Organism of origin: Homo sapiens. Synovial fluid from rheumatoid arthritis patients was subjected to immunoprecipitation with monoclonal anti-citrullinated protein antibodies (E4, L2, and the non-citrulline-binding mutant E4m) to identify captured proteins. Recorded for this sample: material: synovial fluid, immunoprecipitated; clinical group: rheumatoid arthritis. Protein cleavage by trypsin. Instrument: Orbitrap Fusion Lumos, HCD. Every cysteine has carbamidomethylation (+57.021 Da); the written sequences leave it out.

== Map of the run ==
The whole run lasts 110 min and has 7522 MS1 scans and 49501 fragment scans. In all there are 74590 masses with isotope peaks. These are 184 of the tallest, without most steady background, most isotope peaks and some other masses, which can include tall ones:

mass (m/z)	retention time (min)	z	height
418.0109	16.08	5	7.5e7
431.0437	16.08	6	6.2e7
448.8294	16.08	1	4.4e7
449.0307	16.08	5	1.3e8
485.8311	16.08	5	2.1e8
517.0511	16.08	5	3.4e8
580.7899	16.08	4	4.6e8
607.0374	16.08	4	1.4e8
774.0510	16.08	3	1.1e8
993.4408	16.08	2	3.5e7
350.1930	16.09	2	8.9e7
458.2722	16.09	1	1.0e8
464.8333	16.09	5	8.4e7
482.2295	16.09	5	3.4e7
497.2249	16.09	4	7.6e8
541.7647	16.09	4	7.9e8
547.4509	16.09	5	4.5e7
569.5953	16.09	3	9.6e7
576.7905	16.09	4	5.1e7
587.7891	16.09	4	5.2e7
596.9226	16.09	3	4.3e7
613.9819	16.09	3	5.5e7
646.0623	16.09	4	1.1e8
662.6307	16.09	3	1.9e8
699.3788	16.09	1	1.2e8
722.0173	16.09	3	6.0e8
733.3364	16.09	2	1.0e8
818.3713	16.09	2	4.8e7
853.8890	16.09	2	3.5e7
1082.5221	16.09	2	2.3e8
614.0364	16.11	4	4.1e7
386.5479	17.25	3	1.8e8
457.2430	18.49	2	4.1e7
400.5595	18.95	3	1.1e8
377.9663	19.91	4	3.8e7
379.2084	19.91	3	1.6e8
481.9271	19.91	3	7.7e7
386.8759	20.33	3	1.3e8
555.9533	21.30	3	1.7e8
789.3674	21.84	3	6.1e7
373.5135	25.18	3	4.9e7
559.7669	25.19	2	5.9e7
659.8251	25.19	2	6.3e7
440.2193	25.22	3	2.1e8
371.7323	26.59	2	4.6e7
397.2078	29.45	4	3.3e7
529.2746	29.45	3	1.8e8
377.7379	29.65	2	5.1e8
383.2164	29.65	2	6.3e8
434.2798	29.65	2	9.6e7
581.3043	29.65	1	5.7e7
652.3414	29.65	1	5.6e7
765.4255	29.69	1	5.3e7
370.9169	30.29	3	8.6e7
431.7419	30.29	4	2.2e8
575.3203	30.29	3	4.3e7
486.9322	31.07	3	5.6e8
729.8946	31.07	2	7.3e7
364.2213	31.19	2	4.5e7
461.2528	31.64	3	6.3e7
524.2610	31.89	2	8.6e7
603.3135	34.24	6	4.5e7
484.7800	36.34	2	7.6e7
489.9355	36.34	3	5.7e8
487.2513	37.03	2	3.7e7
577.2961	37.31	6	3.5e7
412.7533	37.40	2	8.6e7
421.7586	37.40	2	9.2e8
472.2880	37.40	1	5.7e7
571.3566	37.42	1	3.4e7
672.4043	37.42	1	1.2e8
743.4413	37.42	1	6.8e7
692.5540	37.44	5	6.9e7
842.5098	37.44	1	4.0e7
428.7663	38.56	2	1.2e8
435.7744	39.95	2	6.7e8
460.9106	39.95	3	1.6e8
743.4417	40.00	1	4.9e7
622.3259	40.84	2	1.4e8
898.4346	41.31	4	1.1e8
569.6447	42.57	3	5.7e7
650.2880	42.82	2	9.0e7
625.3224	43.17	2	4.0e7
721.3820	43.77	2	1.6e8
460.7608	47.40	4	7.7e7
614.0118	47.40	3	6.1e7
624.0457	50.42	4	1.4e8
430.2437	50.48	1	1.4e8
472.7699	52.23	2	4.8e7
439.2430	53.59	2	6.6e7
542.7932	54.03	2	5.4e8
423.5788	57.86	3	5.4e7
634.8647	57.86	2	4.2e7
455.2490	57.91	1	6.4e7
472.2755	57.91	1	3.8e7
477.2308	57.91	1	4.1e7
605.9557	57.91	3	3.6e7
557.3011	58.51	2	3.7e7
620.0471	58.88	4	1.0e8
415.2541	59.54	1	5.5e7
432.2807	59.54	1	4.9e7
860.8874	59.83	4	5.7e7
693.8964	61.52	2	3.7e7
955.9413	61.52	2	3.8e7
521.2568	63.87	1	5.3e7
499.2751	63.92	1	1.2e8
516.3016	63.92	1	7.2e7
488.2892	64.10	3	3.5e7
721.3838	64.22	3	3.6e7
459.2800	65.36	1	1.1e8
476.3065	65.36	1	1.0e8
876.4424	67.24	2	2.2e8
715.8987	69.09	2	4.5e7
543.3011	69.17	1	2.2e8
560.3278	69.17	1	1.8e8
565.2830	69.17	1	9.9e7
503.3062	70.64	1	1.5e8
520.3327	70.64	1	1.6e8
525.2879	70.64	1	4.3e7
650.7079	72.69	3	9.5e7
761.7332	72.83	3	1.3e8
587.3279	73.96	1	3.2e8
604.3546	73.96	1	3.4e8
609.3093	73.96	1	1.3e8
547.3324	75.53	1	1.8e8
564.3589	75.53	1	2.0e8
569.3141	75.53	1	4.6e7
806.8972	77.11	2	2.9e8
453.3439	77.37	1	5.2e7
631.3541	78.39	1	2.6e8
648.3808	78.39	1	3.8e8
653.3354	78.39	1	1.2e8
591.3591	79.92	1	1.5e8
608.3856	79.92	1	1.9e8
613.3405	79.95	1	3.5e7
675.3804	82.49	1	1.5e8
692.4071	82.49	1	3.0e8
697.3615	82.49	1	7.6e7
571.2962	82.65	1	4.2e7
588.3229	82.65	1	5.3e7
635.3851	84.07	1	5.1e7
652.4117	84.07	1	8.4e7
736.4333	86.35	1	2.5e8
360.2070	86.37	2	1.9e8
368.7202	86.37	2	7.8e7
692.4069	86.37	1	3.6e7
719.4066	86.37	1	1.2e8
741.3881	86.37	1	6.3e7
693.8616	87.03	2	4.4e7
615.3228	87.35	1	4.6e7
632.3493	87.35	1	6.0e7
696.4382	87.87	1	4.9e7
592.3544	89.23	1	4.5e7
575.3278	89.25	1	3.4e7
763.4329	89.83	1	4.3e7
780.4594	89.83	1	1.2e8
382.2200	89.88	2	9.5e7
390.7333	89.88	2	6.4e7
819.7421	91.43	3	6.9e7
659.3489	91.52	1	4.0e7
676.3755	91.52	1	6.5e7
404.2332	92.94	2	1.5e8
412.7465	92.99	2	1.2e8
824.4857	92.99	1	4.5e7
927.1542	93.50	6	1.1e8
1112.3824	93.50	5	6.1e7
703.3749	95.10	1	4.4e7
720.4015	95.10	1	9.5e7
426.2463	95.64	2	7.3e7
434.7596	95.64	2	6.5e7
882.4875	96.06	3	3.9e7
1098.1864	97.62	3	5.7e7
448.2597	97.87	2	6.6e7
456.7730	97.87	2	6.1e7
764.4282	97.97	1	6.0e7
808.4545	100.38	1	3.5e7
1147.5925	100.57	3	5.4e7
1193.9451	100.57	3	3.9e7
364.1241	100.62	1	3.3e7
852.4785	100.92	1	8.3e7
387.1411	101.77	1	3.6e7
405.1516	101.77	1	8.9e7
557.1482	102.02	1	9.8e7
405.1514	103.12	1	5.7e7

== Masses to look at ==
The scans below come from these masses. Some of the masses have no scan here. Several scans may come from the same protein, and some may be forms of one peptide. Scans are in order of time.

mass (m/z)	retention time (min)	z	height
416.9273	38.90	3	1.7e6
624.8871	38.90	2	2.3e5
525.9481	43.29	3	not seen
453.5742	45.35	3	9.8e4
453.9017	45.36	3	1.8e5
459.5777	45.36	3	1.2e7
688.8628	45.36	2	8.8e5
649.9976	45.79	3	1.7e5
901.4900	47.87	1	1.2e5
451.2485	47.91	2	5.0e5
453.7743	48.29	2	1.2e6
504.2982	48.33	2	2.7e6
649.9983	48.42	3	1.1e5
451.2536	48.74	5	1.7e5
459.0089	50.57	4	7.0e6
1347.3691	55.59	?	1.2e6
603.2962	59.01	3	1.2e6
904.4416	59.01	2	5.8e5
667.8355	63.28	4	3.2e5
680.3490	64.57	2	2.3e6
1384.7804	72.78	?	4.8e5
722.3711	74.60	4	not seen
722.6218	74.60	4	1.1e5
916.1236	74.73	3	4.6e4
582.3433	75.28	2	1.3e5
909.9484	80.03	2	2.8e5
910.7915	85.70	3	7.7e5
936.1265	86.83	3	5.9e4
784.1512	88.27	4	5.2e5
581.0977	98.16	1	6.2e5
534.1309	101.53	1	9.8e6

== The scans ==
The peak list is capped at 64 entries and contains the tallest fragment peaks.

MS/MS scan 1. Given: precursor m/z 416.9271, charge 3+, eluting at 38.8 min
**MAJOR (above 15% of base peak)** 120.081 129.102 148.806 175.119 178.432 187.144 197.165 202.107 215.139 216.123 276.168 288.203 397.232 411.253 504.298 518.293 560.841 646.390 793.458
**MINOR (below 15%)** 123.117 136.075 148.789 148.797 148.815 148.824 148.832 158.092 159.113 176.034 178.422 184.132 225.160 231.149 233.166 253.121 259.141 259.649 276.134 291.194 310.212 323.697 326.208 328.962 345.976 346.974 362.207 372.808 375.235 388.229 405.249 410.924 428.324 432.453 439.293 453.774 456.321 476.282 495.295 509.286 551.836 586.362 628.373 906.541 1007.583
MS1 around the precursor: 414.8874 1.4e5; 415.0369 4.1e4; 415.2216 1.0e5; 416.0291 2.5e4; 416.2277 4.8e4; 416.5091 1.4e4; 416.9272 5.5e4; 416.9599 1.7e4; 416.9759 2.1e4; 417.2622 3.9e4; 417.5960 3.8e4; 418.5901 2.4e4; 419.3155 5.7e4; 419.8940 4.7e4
Fragment ions: y1 175.119 | y2 288.203 | y4 518.293 | y4^2+ 259.649 | y5 646.390 | y5^2+ 323.697 | y6 793.458 | y6^2+ 397.232 | y7 906.541 | y7^2+ 453.774 | y8 1007.583 | y8^2+ 504.298 | y9^2+ 560.841 | b4 456.321 | y1-NH3 158.092 | y5-H2O 628.373 | y6-H2O^2+ 388.229 | y8-H2O^2+ 495.295 | y9-H2O^2+ 551.836 | b2-NH3 225.160 | b3-NH3 326.208 | b4-NH3 439.293 | b5-NH3 586.362 | a4 428.324 | prec-H2O^3+ 410.924 | prec-NH3^3+ 411.253 | int. LT-CO 187.144 | int. LT 215.139 | int. FK 276.168 | int. TIF 362.207 | imm F 120.081
ID: KLTIFKTELR, confident, 99%
Source protein: Apolipoprotein B-100 (APOB, P04114)

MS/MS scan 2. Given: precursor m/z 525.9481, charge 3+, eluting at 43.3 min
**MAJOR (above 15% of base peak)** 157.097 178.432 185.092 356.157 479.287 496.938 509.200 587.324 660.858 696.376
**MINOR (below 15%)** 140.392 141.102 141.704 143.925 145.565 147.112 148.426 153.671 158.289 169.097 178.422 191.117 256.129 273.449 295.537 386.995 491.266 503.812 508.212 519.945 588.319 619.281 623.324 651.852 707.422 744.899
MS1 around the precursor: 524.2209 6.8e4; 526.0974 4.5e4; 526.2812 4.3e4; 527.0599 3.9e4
Fragment ions: y1 147.112 | y5 707.422 | y7^2+ 479.287 | y9^2+ 587.324 | y10^2+ 660.858 | y11^2+ 696.376 | y12^2+ 744.899 | y12^3+ 496.938 | b2 185.092 | b3 256.129 | b6 619.281 | y10-H2O^2+ 651.852 | a2 157.097 | prec-H2O^3+ 519.945 | int. PA-CO 141.102 | int. PA 169.097
ID: SPAFTDLHLRYQK, confident, 99%
Source protein: Apolipoprotein B-100 (APOB, P04114)

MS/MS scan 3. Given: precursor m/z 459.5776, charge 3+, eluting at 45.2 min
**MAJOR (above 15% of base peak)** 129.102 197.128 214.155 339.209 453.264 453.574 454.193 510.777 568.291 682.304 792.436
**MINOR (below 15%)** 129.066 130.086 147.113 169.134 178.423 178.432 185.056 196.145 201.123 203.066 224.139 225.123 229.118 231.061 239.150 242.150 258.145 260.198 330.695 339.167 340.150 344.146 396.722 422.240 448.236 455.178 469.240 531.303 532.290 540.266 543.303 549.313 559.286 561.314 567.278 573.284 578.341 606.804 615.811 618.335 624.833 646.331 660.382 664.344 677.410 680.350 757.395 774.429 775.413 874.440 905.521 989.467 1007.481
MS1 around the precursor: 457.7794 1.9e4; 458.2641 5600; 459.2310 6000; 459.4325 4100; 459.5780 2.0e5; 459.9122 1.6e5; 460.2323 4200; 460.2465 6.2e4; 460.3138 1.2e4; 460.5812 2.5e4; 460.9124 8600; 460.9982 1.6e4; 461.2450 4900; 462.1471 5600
Fragment ions: y1 147.113 | y3 422.240 | y4 578.341 | y5 677.410 | y5^2+ 339.209 | y6 792.436 | y6^2+ 396.722 | y7 905.521 | y7^2+ 453.264 | y8^2+ 510.777 | y9^2+ 568.291 | y10^2+ 624.833 | b2 242.150 | b10^2+ 615.811 | y1-H2O 129.102 | y1-NH3 130.086 | y2-NH3 258.145 | y4-NH3 561.314 | y5-NH3 660.382 | y5-NH3^2+ 330.695 | y6-H2O 774.429 | y6-NH3 775.413 | y9-H2O^2+ 559.286 | b2-H2O 224.139 | b2-NH3 225.123 | b3-H2O 339.167 | b3-NH3 340.150 | b4-H2O 454.193 | b4-NH3 455.178 | b5-H2O 567.278 | b6-H2O 682.304 | b8-H2O^2+ 469.240 | b10-H2O^2+ 606.804 | a2 214.155 | prec-H2O^3+ 453.574 | int. ID-CO 201.123 | int. DD-CO 203.066 | int. ID 229.118 | int. DD 231.061 | int. IDD 344.146 | int. VRFQ 531.303
ID: QIDDIDVRFQK, confident, 99%
Source protein: Apolipoprotein B-100 (APOB, P04114)

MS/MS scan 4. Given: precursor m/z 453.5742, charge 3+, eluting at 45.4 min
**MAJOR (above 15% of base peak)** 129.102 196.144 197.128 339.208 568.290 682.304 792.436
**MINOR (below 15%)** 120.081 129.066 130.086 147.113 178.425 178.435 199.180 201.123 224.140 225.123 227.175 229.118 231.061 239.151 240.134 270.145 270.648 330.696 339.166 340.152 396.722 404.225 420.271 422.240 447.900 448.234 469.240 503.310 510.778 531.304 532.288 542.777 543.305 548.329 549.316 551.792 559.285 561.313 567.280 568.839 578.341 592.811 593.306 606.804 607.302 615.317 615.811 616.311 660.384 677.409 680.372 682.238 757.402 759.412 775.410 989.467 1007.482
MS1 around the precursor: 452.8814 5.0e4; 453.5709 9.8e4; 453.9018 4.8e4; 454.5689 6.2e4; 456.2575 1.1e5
Against scan 3, this peptide measures about 18.01 Da lighter. Recurring here: that scan's y1, y3, y4, y5, y5^2+, y6, y6^2+ and y8^2+. Moved by the same mass, divided by the ion's charge: that scan's b10^2+ to 606.804, y9^2+ to 559.285.
Fragment ions: y1 147.113 | y3 422.240 | y4 578.341 | y5 677.409 | y5^2+ 339.208 | y6 792.436 | y6^2+ 396.722 | y8^2+ 510.778 | y9^2+ 559.285 | b3 339.166 | b5 567.280 | b6 682.304 | b8^2+ 469.240 | b9^2+ 542.777 | b10^2+ 606.804 | y1-H2O 129.102 | y1-NH3 130.086 | y4-NH3 561.313 | y5-NH3 660.384 | y5-NH3^2+ 330.696 | y6-NH3 775.410 | b2-H2O 224.140 | b2-NH3 225.123 | prec-NH3^3+ 447.900 | int. DI-CO 201.123 | int. DI 229.118 | int. VRFQ 531.304 | imm F 120.081 | prec-NH3^3+ iso1 448.234 | b10^2+ iso1 607.302
ID: QID(-h2o)DIDVRFQK, likely, 70%; alternatively QIDD(-h2o)IDVRFQK, unlikely, 15%
Localization is not certain.
Source protein: Apolipoprotein B-100 (APOB, P04114)

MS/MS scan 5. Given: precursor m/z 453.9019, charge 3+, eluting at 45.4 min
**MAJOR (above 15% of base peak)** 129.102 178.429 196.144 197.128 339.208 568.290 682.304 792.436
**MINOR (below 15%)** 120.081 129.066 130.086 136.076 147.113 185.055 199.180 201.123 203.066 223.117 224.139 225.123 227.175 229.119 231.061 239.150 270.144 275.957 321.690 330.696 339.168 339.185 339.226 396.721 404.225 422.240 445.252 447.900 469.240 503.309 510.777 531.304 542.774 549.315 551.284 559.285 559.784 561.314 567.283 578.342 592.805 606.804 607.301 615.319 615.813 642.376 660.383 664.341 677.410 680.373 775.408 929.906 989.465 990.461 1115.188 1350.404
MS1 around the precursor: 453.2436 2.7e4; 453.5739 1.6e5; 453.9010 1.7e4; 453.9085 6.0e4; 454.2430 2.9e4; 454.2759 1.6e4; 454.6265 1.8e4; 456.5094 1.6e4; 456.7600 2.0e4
Compared with scan 3, this peptide measures about 17.03 Da lighter. The peaks in common include that scan's y3, y4, y5, y5^2+, y6, y6^2+, y8^2+ and y9^2+. Shifted by that mass, divided by the ion's charge: that scan's b2 to 225.123, b10^2+ to 607.301.
Fragment ions: y1 147.113 | y3 422.240 | y4 578.342 | y5 677.410 | y5^2+ 339.208 | y6 792.436 | y6^2+ 396.721 | y8^2+ 510.777 | y9^2+ 568.290 | b2 225.123 | b10^2+ 607.301 | y1-H2O 129.102 | y1-NH3 130.086 | y4-NH3 561.314 | y5-NH3 660.383 | y5-NH3^2+ 330.696 | y6-NH3 775.408 | y9-H2O^2+ 559.285 | a2 197.128 | prec-H2O^3+ 447.900 | int. ID-CO 201.123 | int. DD-CO 203.066 | int. ID 229.119 | int. DD 231.061 | int. VRFQ 531.304 | imm F 120.081
ID: (pyro)-QIDDIDVRFQK, confident, 99%
Source protein: Apolipoprotein B-100 (APOB, P04114)

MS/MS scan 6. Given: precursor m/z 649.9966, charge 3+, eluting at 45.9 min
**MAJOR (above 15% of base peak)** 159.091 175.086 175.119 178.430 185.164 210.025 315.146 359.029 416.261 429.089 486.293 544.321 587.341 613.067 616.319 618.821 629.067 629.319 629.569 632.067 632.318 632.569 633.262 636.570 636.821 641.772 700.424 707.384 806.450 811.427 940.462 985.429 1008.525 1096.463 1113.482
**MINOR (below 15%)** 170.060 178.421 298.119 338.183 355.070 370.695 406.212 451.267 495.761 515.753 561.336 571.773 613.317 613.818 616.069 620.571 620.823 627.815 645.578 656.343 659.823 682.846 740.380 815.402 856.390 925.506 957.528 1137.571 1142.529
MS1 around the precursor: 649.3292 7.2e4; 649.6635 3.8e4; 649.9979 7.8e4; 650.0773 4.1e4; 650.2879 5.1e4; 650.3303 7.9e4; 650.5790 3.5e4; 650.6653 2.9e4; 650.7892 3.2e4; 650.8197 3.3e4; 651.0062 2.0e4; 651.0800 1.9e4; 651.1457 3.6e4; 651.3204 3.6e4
Fragment ions: y1 175.119 | y4 416.261 | y5 544.321 | y6 707.384 | y7 806.450 | y8 1008.525 | y9 1137.571 | b6 740.380 | b6^2+ 370.695 | b7 811.427 | b7^2+ 406.212 | b8 940.462 | b9 1142.529 | b9^2+ 571.773 | imm W 159.091
ID: RNLQNNAEW(ox)VYQGAIR, probable, 90%
Source protein: Apolipoprotein B-100 (APOB, P04114)

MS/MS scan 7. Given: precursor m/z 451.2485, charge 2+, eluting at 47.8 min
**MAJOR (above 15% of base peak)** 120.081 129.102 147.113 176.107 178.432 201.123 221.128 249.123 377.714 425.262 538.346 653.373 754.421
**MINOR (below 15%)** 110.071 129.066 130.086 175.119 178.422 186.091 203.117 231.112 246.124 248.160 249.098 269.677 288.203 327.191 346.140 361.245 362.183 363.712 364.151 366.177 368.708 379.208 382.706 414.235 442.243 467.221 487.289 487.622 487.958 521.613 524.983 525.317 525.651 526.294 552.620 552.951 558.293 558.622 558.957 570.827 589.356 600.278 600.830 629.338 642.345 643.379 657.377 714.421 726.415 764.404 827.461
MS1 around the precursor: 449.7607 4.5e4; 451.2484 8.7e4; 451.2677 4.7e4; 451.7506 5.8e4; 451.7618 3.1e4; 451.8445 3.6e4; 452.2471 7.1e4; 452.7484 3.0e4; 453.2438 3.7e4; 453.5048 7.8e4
Fragment ions: y1 175.119 | y2 288.203 | y3 425.262 | y4 538.346 | y4^2+ 269.677 | y5 653.373 | y5^2+ 327.191 | y6 754.421 | y6^2+ 377.714 | b2 249.123 | b3 364.151 | y6-H2O^2+ 368.708 | b2-H2O 231.112 | b3-H2O 346.140 | a2 221.128 | prec-H2O^2+ 442.243 | int. DLH 366.177 | int. TDLH 467.221 | imm H 110.071 | imm F 120.081
ID: FTDLHLR, confident, 99%
Source protein: Apolipoprotein B-100 (APOB, P04114)

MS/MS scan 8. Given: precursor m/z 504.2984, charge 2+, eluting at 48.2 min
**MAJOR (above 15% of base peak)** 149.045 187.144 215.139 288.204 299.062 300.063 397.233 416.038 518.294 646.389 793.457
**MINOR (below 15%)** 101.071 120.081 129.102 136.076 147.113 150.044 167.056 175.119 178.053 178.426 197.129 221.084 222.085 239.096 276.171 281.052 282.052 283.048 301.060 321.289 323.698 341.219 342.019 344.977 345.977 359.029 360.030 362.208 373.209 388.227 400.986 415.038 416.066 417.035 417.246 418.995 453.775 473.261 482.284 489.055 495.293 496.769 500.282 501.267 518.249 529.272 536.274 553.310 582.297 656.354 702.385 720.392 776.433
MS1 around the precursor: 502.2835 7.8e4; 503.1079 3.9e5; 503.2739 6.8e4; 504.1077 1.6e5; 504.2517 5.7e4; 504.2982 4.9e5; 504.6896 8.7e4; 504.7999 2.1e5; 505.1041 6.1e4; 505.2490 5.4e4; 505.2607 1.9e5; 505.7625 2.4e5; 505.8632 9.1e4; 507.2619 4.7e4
Relative to scan 1, this peptide measures about 241.18 Da lighter. The peaks in common include that scan's y1, y2, y4, y5, y5^2+, y6, y6^2+ and y7^2+. Shifted by that mass: scan 1's b4 to 215.139 (b2 here).
Fragment ions: y1 175.119 | y2 288.204 | y3 417.246 | y4 518.294 | y5 646.389 | y5^2+ 323.698 | y6 793.457 | y6^2+ 397.233 | y7^2+ 453.775 | b2 215.139 | b3 362.208 | b6 720.392 | y4-H2O 500.282 | y4-NH3 501.267 | y6-NH3 776.433 | y6-H2O^2+ 388.227 | b2-H2O 197.129 | b6-H2O 702.385 | a2 187.144 | prec-H2O^2+ 495.293 | int. FK 276.171 | imm F 120.081
ID: TIFKTELR, confident, 99%
Source protein: Apolipoprotein B-100 (APOB, P04114)

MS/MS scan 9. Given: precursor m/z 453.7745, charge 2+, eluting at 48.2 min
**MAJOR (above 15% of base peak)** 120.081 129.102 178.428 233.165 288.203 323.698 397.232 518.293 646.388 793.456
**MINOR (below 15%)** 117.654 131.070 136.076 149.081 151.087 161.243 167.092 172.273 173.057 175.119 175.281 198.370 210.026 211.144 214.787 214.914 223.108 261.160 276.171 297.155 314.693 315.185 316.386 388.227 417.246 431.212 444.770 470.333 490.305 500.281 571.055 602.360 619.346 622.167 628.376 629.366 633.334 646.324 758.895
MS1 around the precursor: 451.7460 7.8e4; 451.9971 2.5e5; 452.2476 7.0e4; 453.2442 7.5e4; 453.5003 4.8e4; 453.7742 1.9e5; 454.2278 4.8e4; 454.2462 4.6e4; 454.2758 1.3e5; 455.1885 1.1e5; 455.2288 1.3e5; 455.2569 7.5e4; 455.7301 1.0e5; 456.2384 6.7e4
Against scan 8, the neutral mass is about 101.05 Da lighter. The peaks in common include that scan's y1, y2, y3, y4, y5, y5^2+, y6 and y6^2+. Moved by the same mass: that scan's b3 to 261.160 (b2 here), b6 to 619.346 (b5 here).
Fragment ions: y1 175.119 | y2 288.203 | y3 417.246 | y4 518.293 | y5 646.388 | y5^2+ 323.698 | y6 793.456 | y6^2+ 397.232 | b2 261.160 | b4 490.305 | b5 619.346 | y4-H2O 500.281 | y5-H2O 628.376 | y5-NH3 629.366 | y5-H2O^2+ 314.693 | y5-NH3^2+ 315.185 | y6-H2O^2+ 388.227 | a2 233.165 | prec-H2O^2+ 444.770 | int. FK 276.171 | imm F 120.081
ID: IFKTELR, confident, 99%
Source protein: Apolipoprotein B-100 (APOB, P04114)

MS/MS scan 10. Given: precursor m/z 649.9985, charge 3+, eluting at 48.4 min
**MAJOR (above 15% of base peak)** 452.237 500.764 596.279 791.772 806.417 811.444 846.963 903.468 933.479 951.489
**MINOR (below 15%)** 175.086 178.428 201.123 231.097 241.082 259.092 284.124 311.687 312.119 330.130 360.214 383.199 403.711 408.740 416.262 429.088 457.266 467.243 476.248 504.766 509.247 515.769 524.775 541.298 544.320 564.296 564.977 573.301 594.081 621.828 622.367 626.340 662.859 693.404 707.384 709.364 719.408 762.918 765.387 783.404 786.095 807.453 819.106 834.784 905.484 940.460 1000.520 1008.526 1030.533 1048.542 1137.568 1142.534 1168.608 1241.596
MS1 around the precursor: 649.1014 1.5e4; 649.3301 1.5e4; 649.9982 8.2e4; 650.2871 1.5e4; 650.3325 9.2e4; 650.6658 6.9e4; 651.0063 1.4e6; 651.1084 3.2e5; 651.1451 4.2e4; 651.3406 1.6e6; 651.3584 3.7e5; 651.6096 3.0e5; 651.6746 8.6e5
Fragment ions: y4 416.262 | y5 544.320 | y6 707.384 | y8 1008.526 | y8^2+ 504.766 | y9 1137.568 | b5 626.340 | b8 940.460 | b9 1142.534 | b10 1241.596
ID: RNLQNNAEW(ox)VYQGAIR, possible, 40%
Source protein: Apolipoprotein B-100 (APOB, P04114), if the peptide is right

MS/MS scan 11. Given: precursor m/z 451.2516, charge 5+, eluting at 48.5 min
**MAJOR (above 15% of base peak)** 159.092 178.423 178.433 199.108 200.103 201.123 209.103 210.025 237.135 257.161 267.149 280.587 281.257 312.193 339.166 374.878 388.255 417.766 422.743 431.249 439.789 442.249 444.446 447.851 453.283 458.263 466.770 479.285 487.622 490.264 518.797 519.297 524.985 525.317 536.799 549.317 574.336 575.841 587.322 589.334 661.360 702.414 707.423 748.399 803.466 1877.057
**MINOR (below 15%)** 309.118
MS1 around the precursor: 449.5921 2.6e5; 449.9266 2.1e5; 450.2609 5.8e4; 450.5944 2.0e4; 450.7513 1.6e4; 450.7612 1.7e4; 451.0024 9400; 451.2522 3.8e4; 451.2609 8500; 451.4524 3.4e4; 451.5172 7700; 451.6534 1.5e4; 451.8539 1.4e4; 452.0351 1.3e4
Against scan 2, this peptide measures about 676.40 Da heavier. The peaks in common include scan 2's y5, y7^2+ and y9^2+.
Fragment ions: y5 707.423 | y6^2+ 422.743 | y7^2+ 479.285 | y8^2+ 536.799 | y9^2+ 587.322 | b2 209.103 | b5 549.317 | b8^2+ 431.249 | b9^2+ 466.770 | y2-H2O 257.161 | prec-NH3^5+ 447.851
ID: AHLNIKSPAFTDLHLRYQK, confident, 99%
Source protein: Apolipoprotein B-100 (APOB, P04114)

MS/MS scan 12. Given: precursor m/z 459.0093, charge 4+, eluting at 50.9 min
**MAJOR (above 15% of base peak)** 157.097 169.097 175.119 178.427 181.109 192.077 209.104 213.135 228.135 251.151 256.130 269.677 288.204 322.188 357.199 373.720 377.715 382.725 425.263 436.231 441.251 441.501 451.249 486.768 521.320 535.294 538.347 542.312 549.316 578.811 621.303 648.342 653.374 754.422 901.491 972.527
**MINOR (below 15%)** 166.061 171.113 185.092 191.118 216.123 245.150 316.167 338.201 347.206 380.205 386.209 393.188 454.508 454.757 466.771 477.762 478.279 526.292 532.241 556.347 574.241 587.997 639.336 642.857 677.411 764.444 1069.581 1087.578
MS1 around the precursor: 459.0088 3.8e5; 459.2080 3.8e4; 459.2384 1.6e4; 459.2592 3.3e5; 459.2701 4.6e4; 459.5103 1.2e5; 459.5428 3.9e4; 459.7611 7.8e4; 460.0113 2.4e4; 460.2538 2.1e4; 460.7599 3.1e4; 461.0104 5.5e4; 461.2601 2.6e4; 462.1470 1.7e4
Against scan 11, the neutral mass is about 419.21 Da lighter. Recurring here: scan 11's b2, b5 and b9^2+. Shifted by that mass, divided by the ion's charge: scan 11's y5 to 288.204 (y2 here), y6^2+ to 213.135 (y3^2+ here), y7^2+ to 269.677 (y4^2+ here), y9^2+ to 377.715 (y6^2+ here).
Fragment ions: y1 175.119 | y2 288.204 | y3 425.263 | y3^2+ 213.135 | y4 538.347 | y4^2+ 269.677 | y5 653.374 | y6 754.422 | y6^2+ 377.715 | y7 901.491 | y7^2+ 451.249 | y8 972.527 | y8^2+ 486.768 | y9 1069.581 | y9^2+ 535.294 | y9^3+ 357.199 | y10^2+ 578.811 | y10^3+ 386.209 | y11^2+ 642.857 | y14^3+ 542.312 | y15^3+ 587.997 | y15^4+ 441.251 | b2 209.104 | b3 322.188 | b4 436.231 | b5 549.316 | b6 677.411 | b7 764.444 | b7^2+ 382.725 | b9^2+ 466.771 | b12^2+ 648.342 | y4-NH3 521.320 | y8-H2O^2+ 477.762 | y9-H2O^2+ 526.292 | b7-H2O^2+ 373.720 | b12-H2O^2+ 639.336 | a2 181.109 | prec-H2O^4+ 454.508 | prec-NH3^4+ 454.757 | int. SP-CO 157.097 | int. PA 169.097 | int. SP 185.092 | int. LN 228.135 | int. HL 251.151 | int. SPA 256.130 | int. PAF 316.167 | int. HLNI 478.279 | int. PAFTD 532.241 | y15^4+ iso1 441.501
ID: AHLNIKSPAFTDLHLR, confident, 99%
Source protein: Apolipoprotein B-100 (APOB, P04114)

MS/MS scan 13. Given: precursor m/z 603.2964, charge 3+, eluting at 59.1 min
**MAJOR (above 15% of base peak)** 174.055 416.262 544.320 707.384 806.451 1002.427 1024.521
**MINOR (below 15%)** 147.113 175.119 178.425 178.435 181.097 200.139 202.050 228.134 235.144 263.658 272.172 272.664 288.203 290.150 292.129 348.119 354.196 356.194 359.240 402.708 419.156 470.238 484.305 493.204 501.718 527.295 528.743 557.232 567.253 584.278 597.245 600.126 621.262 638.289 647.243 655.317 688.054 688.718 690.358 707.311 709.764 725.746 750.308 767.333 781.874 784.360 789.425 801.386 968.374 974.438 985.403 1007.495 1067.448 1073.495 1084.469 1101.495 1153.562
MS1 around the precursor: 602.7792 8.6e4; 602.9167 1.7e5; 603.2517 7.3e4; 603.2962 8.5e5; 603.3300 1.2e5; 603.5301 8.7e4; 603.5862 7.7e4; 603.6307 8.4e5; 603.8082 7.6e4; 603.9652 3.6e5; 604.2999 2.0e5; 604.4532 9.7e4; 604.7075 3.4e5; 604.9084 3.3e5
Against scan 6, the neutral mass is about 140.10 Da lighter. Recurring here: scan 6's y1, y4, y5, y6 and y7. Moved by the same mass: that scan's b9 to 1002.427 (b8 here).
Fragment ions: y1 175.119 | y2 288.203 | y3 359.240 | y4 416.262 | y5 544.320 | y5^2+ 272.664 | y6 707.384 | y6^2+ 354.196 | y7 806.451 | y8 1024.521 | y9 1153.562 | b2 228.134 | b3 356.194 | b4 470.238 | b5 584.278 | b6 655.317 | b7 784.360 | b8 1002.427 | b9 1101.495 | y5-NH3 527.295 | y6-NH3 690.358 | y7-NH3 789.425 | y8-NH3 1007.495 | y13-H2O^2+ 781.874 | b5-NH3 567.253 | b6-NH3 638.289 | b7-NH3 767.333 | b8-NH3 985.403 | b9-NH3 1084.469 | a2 200.139 | a8 974.438 | a9 1073.495 | int. YQ 292.129 | int. EW(diox) 348.119 | int. AEW(diox) 419.156
ID: NLQNNAEW(diox)VYQGAIR, probable, 90%
Source protein: Apolipoprotein B-100 (APOB, P04114)

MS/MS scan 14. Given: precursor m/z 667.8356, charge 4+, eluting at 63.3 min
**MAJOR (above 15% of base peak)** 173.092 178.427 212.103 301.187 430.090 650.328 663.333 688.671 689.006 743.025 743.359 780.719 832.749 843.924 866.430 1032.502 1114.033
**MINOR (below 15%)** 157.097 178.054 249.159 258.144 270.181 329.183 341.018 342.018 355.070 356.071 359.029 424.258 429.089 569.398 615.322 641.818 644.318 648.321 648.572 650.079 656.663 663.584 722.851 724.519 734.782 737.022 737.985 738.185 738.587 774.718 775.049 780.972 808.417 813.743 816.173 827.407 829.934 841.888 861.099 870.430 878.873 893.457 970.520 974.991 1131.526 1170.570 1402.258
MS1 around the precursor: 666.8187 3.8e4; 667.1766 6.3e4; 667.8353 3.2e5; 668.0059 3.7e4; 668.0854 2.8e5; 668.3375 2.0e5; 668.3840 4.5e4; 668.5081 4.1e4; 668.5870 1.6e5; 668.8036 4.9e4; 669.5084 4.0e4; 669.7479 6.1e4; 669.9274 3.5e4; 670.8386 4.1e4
Fragment ions: y11^2+ 722.851 | y13^2+ 843.924 | y14^2+ 893.457 | y15^2+ 974.991 | y15^3+ 650.328 | y16^2+ 1032.502 | y16^3+ 688.671 | y17^2+ 1114.033 | y17^3+ 743.025 | y18^2+ 1170.570 | y18^3+ 780.719 | y19^3+ 813.743 | y20^3+ 832.749 | y21^3+ 866.430 | y21^4+ 650.079 | b2 173.092 | b4 329.183 | b3-H2O 212.103 | b5-H2O 424.258 | b19-H2O^2+ 1131.526 | a4 301.187 | prec-H2O^4+ 663.333 | prec-NH3^4+ 663.584 | int. GV 157.097 | int. TGV 258.144 | int. GVL 270.181 | y16^3+ iso1 689.006 | y17^3+ iso1 743.359
ID: ATGVLYDYVNKYHW(diox)EHTGLTLR, unlikely, 35%
Source protein: Apolipoprotein B-100 (APOB, P04114), if the peptide is right

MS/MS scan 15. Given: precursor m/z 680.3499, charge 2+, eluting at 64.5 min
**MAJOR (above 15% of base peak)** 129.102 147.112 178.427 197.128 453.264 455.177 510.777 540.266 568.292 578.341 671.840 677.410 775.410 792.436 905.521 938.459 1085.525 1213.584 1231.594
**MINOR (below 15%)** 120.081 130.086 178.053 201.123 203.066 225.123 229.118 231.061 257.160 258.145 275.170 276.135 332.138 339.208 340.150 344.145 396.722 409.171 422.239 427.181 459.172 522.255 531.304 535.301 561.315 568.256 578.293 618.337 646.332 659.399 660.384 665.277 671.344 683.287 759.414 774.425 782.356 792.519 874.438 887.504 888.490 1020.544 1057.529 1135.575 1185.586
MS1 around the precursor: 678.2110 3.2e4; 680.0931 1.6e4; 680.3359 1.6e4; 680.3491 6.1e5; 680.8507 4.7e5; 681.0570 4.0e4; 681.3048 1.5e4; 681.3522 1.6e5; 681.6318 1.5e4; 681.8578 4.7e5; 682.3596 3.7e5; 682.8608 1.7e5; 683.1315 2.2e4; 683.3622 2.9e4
Same neutral mass as scan 5, in a different charge state, but 19 min later. Shared peaks include scan 5's y3, y4, y5, y5^2+, y6, y6^2+, y8^2+ and y9^2+.
Fragment ions: y1 147.112 | y2 275.170 | y3 422.239 | y4 578.341 | y5 677.410 | y5^2+ 339.208 | y6 792.436 | y6^2+ 396.722 | y7 905.521 | y7^2+ 453.264 | y8 1020.544 | y8^2+ 510.777 | y9 1135.575 | y9^2+ 568.292 | b2 225.123 | b3 340.150 | b4 455.177 | b5 568.256 | b6 683.287 | b7 782.356 | b8 938.459 | b9 1085.525 | b10 1213.584 | y1-H2O 129.102 | y1-NH3 130.086 | y2-H2O 257.160 | y2-NH3 258.145 | y4-NH3 561.315 | y5-NH3 660.384 | y6-H2O 774.425 | y6-NH3 775.410 | y7-H2O 887.504 | y7-NH3 888.490 | b6-H2O 665.277 | a2 197.128 | a4 427.181 | a5 540.266 | a9 1057.529 | a10 1185.586 | prec-H2O^2+ 671.344 | prec-NH3^2+ 671.840 | int. ID-CO 201.123 | int. DD-CO 203.066 | int. ID 229.118 | int. DD 231.061 | int. FQ 276.135 | int. IDD 344.145 | int. DDID 459.172 | int. VRFQ 531.304 | imm F 120.081
ID: (pyro)-QIDDIDVRFQK, confident, 99%
Source protein: Apolipoprotein B-100 (APOB, P04114)

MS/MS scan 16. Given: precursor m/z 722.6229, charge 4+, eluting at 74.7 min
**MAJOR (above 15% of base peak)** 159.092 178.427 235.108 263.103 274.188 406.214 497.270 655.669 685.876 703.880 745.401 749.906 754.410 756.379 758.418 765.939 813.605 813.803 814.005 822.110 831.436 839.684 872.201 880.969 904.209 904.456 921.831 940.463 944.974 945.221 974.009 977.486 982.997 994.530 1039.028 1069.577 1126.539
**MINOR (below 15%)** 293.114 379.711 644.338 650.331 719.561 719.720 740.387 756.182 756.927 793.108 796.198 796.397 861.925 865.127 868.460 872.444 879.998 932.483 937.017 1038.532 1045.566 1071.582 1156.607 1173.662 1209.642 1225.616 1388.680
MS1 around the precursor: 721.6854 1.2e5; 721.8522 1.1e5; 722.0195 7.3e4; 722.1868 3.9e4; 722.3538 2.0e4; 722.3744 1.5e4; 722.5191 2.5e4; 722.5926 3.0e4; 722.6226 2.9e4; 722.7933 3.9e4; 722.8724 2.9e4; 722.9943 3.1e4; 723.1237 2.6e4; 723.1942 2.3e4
Fragment ions: y2 274.188 | y12^2+ 685.876 | y13^2+ 749.906 | y14^2+ 831.436 | y15^2+ 880.969 | y16^2+ 974.009 | y17^2+ 1038.532 | b6 740.387 | b7^2+ 406.214 | b8 940.463 | b9 1126.539 | b10 1225.616 | b11 1388.680 | imm W 159.092 | y17^2+ iso1 1039.028
ID: RNLQNNAEWVYQGAIRQIDDIDVR with an M+1 precursor, probable, 90%
Source protein: Apolipoprotein B-100 (APOB, P04114)

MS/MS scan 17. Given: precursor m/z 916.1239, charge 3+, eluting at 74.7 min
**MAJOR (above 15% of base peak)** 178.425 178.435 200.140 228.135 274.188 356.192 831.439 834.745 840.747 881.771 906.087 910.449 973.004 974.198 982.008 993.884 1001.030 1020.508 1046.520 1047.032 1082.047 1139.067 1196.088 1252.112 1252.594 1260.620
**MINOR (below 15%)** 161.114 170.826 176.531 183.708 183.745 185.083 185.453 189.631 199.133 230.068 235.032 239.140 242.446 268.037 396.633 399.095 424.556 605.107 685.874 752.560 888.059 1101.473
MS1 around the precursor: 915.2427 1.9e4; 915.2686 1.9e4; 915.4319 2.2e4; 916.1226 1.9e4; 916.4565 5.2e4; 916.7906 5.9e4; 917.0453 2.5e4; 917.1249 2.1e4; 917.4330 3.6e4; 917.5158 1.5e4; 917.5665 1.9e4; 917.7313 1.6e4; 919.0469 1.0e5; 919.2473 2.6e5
Fragment ions: y2 274.188 | y12^2+ 685.874 | y14^2+ 831.439 | y16^2+ 982.008 | y17^2+ 1046.520 | y18^2+ 1082.047 | y19^2+ 1139.067 | y20^2+ 1196.088 | b2 228.135 | b3 356.192 | y16-H2O^2+ 973.004 | a2 200.140 | prec-NH3^3+ 910.449
ID: NLQNNAEW(ox)VYQGAIRQIDDIDVR, possible, 40%
Source protein: Apolipoprotein B-100 (APOB, P04114), if the peptide is right

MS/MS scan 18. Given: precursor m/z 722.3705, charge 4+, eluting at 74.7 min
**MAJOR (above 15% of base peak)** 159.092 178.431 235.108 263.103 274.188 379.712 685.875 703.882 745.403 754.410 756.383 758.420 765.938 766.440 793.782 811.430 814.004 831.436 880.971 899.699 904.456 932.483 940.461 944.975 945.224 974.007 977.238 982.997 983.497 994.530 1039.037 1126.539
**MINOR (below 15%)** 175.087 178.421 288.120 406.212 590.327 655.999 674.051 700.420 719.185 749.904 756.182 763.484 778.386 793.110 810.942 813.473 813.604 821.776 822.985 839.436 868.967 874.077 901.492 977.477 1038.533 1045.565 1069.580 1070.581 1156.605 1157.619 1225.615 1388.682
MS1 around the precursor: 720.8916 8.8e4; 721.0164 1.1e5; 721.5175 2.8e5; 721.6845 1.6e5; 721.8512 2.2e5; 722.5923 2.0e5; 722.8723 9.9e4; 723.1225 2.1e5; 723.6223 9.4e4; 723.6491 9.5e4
Fragment ions: y2 274.188 | y12^2+ 685.875 | y13^2+ 749.904 | y14^2+ 831.436 | y15^2+ 880.971 | y16^2+ 974.007 | y17^2+ 1038.533 | b7^2+ 406.212 | b8 940.461 | b9 1126.539 | b10 1225.615 | b11 1388.682 | imm W 159.092 | y17^2+ iso1 1039.037
ID: RNLQNNAEWVYQGAIRQIDDIDVR, probable, 90%
Source protein: Apolipoprotein B-100 (APOB, P04114)

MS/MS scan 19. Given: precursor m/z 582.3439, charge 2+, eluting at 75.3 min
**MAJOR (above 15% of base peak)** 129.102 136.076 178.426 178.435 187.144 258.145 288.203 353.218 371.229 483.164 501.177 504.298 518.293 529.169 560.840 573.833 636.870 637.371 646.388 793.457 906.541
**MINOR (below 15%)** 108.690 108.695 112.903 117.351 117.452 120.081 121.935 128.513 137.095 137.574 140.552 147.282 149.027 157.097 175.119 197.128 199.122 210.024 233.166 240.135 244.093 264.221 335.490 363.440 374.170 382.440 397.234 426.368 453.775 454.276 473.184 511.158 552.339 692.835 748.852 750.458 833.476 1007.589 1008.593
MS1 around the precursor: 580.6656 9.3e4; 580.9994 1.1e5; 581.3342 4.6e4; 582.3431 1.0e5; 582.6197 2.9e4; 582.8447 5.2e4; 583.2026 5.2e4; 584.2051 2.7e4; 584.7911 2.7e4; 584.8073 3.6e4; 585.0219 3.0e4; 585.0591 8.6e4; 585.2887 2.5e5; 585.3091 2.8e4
Against scan 1, this peptide measures about 85.09 Da lighter. Shared peaks include scan 1's y1, y2, y6, y6^2+, y7, y7^2+, y8 and y8^2+. Moved by the same mass: scan 1's b4 to 371.229 (b3 here).
Fragment ions: y1 175.119 | y2 288.203 | y6 793.457 | y6^2+ 397.234 | y7 906.541 | y7^2+ 453.775 | y8 1007.589 | y8^2+ 504.298 | b1 157.097 | b2 258.145 | b3 371.229 | b4 518.293 | b5 646.388 | b2-H2O 240.135 | b3-H2O 353.218 | a1 129.102 | prec-NH3^2+ 573.833 | imm F 120.081 | y7^2+ iso1 454.276 | y8 iso1 1008.593
ID: (carb)-LTIFKTELR, probable, 85%
Source protein: Apolipoprotein B-100 (APOB, P04114)

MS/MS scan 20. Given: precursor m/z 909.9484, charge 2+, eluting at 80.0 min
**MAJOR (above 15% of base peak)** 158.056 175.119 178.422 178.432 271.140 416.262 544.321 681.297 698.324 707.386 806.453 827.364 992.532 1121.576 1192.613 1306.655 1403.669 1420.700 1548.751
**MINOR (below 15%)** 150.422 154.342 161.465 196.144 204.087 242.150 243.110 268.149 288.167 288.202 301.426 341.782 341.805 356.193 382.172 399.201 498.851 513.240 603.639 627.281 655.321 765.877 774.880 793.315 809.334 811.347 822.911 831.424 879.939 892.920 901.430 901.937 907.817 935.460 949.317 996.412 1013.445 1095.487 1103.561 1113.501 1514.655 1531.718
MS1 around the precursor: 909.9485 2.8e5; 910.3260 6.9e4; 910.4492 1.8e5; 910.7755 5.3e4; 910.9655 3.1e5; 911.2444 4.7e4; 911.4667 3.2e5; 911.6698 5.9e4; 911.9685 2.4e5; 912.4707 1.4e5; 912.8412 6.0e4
Relative to scan 13, the neutral mass is about 11.01 Da heavier. The peaks in common include scan 13's y1, y2, y4, y5, y6 and y7. Shifted by that mass: that scan's b8 to 1013.445.
Fragment ions: y1 175.119 | y2 288.202 | y4 416.262 | y5 544.321 | y6 707.386 | y7 806.453 | y8 992.532 | y9 1121.576 | y10 1192.613 | y11 1306.655 | y12 1420.700 | y13 1548.751 | y13^2+ 774.880 | y14^2+ 831.424 | b1 158.056 | b2 271.140 | b3 399.201 | b4 513.240 | b5 627.281 | b6 698.324 | b7 827.364 | b8 1013.445 | y9-H2O 1103.561 | y12-NH3 1403.669 | y13-H2O^2+ 765.877 | y14-NH3^2+ 822.911 | b3-NH3 382.172 | b6-NH3 681.297 | b8-NH3 996.412 | b9-NH3 1095.487 | b13-NH3 1514.655 | prec-NH3^2+ 901.430 | int. LQ 242.150 | int. QN 243.110 | int. LQN 356.193 | prec-NH3^2+ iso1 901.937
ID: (carb)-NLQNNAEWVYQGAIR, likely, 80%
Source protein: Apolipoprotein B-100 (APOB, P04114), if the peptide is right

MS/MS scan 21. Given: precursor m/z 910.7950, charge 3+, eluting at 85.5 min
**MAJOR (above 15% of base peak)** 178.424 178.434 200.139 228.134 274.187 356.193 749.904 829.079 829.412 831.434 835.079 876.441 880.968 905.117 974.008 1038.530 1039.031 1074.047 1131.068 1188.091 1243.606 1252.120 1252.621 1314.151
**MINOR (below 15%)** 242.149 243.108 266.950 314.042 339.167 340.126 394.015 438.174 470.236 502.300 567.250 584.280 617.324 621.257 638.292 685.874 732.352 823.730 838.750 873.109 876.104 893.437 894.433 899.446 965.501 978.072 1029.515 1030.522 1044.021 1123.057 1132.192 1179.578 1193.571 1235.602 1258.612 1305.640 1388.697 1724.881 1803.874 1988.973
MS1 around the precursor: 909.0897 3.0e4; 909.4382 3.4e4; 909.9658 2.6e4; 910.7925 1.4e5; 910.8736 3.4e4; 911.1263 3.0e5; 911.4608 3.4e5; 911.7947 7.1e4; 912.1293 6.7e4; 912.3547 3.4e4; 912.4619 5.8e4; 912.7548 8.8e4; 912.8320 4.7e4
Compared with scan 18, the neutral mass is about 156.09 Da lighter. Recurring here: that scan's y2, y12^2+, y13^2+, y14^2+, y15^2+, y16^2+ and y17^2+.
Fragment ions: y2 274.187 | y4 502.300 | y5 617.324 | y6 732.352 | y12^2+ 685.874 | y13^2+ 749.904 | y14^2+ 831.434 | y15^2+ 880.968 | y16^2+ 974.008 | y17^2+ 1038.530 | y18^2+ 1074.047 | y19^2+ 1131.068 | y20^2+ 1188.091 | y21^2+ 1252.120 | y21^3+ 835.079 | b2 228.134 | b3 356.193 | b4 470.236 | b5 584.280 | y16-NH3^2+ 965.501 | y17-H2O^2+ 1029.515 | y20-NH3^2+ 1179.578 | y21-NH3^2+ 1243.606 | b3-NH3 339.167 | b5-NH3 567.250 | b6-NH3 638.292 | a2 200.139 | prec-NH3^3+ 905.117 | int. LQ 242.149 | int. QN 243.108 | y17^2+ iso1 1039.031 | y21^2+ iso1 1252.621
ID: NLQNNAEWVYQGAIRQIDDIDVR, confident, 99%
Source protein: Apolipoprotein B-100 (APOB, P04114)

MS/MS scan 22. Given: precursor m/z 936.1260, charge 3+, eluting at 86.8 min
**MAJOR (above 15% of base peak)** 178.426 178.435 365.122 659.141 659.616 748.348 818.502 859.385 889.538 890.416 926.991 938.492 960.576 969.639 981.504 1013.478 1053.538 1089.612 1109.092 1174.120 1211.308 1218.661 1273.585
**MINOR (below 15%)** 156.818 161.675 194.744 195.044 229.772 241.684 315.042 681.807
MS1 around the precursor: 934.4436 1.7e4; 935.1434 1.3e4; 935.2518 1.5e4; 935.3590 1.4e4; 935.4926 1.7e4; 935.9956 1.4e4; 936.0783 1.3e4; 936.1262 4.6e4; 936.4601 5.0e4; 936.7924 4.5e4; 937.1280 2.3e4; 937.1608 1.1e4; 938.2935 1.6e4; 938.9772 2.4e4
Fragment ions: y8 818.502 | y9 889.538 | y10 960.576 | y11 1089.612 | y12 1218.661 | y20^2+ 1109.092 | b11 1273.585 | b14^2+ 859.385
ID: ESDEETQIKVNWEEEAASGLLTSLK, probable, 90%
Source protein: Apolipoprotein B-100 (APOB, P04114)

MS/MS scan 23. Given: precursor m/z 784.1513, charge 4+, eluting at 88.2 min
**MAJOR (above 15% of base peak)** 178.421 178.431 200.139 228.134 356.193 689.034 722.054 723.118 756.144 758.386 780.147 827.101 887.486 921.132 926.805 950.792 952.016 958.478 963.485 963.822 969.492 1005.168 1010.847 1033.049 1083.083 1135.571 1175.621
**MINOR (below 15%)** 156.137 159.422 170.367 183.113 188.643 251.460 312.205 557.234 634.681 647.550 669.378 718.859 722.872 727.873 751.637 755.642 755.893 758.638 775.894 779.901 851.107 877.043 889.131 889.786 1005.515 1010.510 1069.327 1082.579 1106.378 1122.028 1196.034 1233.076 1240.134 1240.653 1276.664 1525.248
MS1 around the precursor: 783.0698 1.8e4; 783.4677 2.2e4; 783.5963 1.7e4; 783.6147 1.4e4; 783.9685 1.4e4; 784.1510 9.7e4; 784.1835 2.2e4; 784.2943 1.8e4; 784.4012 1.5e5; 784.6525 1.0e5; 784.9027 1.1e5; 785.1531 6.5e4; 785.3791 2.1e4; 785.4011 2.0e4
Against scan 21, the neutral mass is about 403.21 Da heavier. Shared peaks include that scan's b2 and b3. Shifted by that mass, divided by the ion's charge: that scan's y6 to 1135.571 (y9 here), y12^2+ to 887.486 (y15^2+ here), y14^2+ to 1033.049 (y17^2+ here), y15^2+ to 1082.579 (y18^2+ here), y16^2+ to 1175.621 (y19^2+ here).
Fragment ions: y9 1135.571 | y15^2+ 887.486 | y16^3+ 634.681 | y17^2+ 1033.049 | y17^3+ 689.034 | y18^2+ 1082.579 | y18^3+ 722.054 | y19^2+ 1175.621 | y20^2+ 1240.134 | y20^3+ 827.101 | y23^3+ 926.805 | y24^3+ 969.492 | y25^4+ 755.642 | b2 228.134 | b3 356.193 | a2 200.139 | prec-NH3^4+ 779.901 | y25^4+ iso1 755.893 | y25^4+ iso2 756.144 | prec-NH3^4+ iso1 780.147 | y18^2+ iso1 1083.083
ID: NLQNNAEWVYQGAIRQIDDIDVRFQK, probable, 90%
Source protein: Apolipoprotein B-100 (APOB, P04114)

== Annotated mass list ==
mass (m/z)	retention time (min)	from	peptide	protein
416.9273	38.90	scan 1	KLTIFKTELR	APOB
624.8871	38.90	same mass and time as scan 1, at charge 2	KLTIFKTELR	APOB
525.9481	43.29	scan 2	SPAFTDLHLRYQK	APOB
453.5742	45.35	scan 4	QID(-h2o)DIDVRFQK (site uncertain)	APOB
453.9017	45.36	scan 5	(pyro)-QIDDIDVRFQK	APOB
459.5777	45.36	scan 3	QIDDIDVRFQK	APOB
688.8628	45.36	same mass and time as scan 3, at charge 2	QIDDIDVRFQK	APOB
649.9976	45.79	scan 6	RNLQNNAEW(ox)VYQGAIR	APOB
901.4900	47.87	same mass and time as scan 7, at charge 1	FTDLHLR	APOB
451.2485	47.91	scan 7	FTDLHLR	APOB
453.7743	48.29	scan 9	IFKTELR	APOB
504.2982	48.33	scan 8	TIFKTELR	APOB
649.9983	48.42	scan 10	RNLQNNAEW(ox)VYQGAIR (only a guess)	APOB, if the peptide is right
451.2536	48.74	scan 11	AHLNIKSPAFTDLHLRYQK	APOB
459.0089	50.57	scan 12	AHLNIKSPAFTDLHLR	APOB
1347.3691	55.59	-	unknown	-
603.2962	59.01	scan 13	NLQNNAEW(diox)VYQGAIR	APOB
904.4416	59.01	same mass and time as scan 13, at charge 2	NLQNNAEW(diox)VYQGAIR	APOB
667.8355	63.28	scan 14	ATGVLYDYVNKYHW(diox)EHTGLTLR (only a guess)	APOB, if the peptide is right
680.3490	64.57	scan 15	(pyro)-QIDDIDVRFQK	APOB
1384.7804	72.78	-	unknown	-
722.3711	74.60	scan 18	RNLQNNAEWVYQGAIRQIDDIDVR	APOB
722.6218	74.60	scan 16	RNLQNNAEWVYQGAIRQIDDIDVR with an M+1 precursor	APOB
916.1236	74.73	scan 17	NLQNNAEW(ox)VYQGAIRQIDDIDVR (only a guess)	APOB, if the peptide is right
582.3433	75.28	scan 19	(carb)-LTIFKTELR	APOB
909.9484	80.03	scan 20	(carb)-NLQNNAEWVYQGAIR (uncertain)	APOB, if the peptide is right
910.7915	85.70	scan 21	NLQNNAEWVYQGAIRQIDDIDVR	APOB
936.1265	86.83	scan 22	ESDEETQIKVNWEEEAASGLLTSLK	APOB
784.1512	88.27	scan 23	NLQNNAEWVYQGAIRQIDDIDVRFQK	APOB
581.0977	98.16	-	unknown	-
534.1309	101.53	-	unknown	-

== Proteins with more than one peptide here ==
- Scans 1, 2, 3, 4, 5, 6, 7, 8, 9, 11, 12, 13, 15, 16, 18, 19, 21, 22 and 23: 15 peptides of Apolipoprotein B-100 (APOB, P04114). These scans cover residues 3974-3992, 4035-4044, 4047-4071 and 4106-4132 of its 4563 residues. Scans 10, 14, 17 and 20 may belong here too.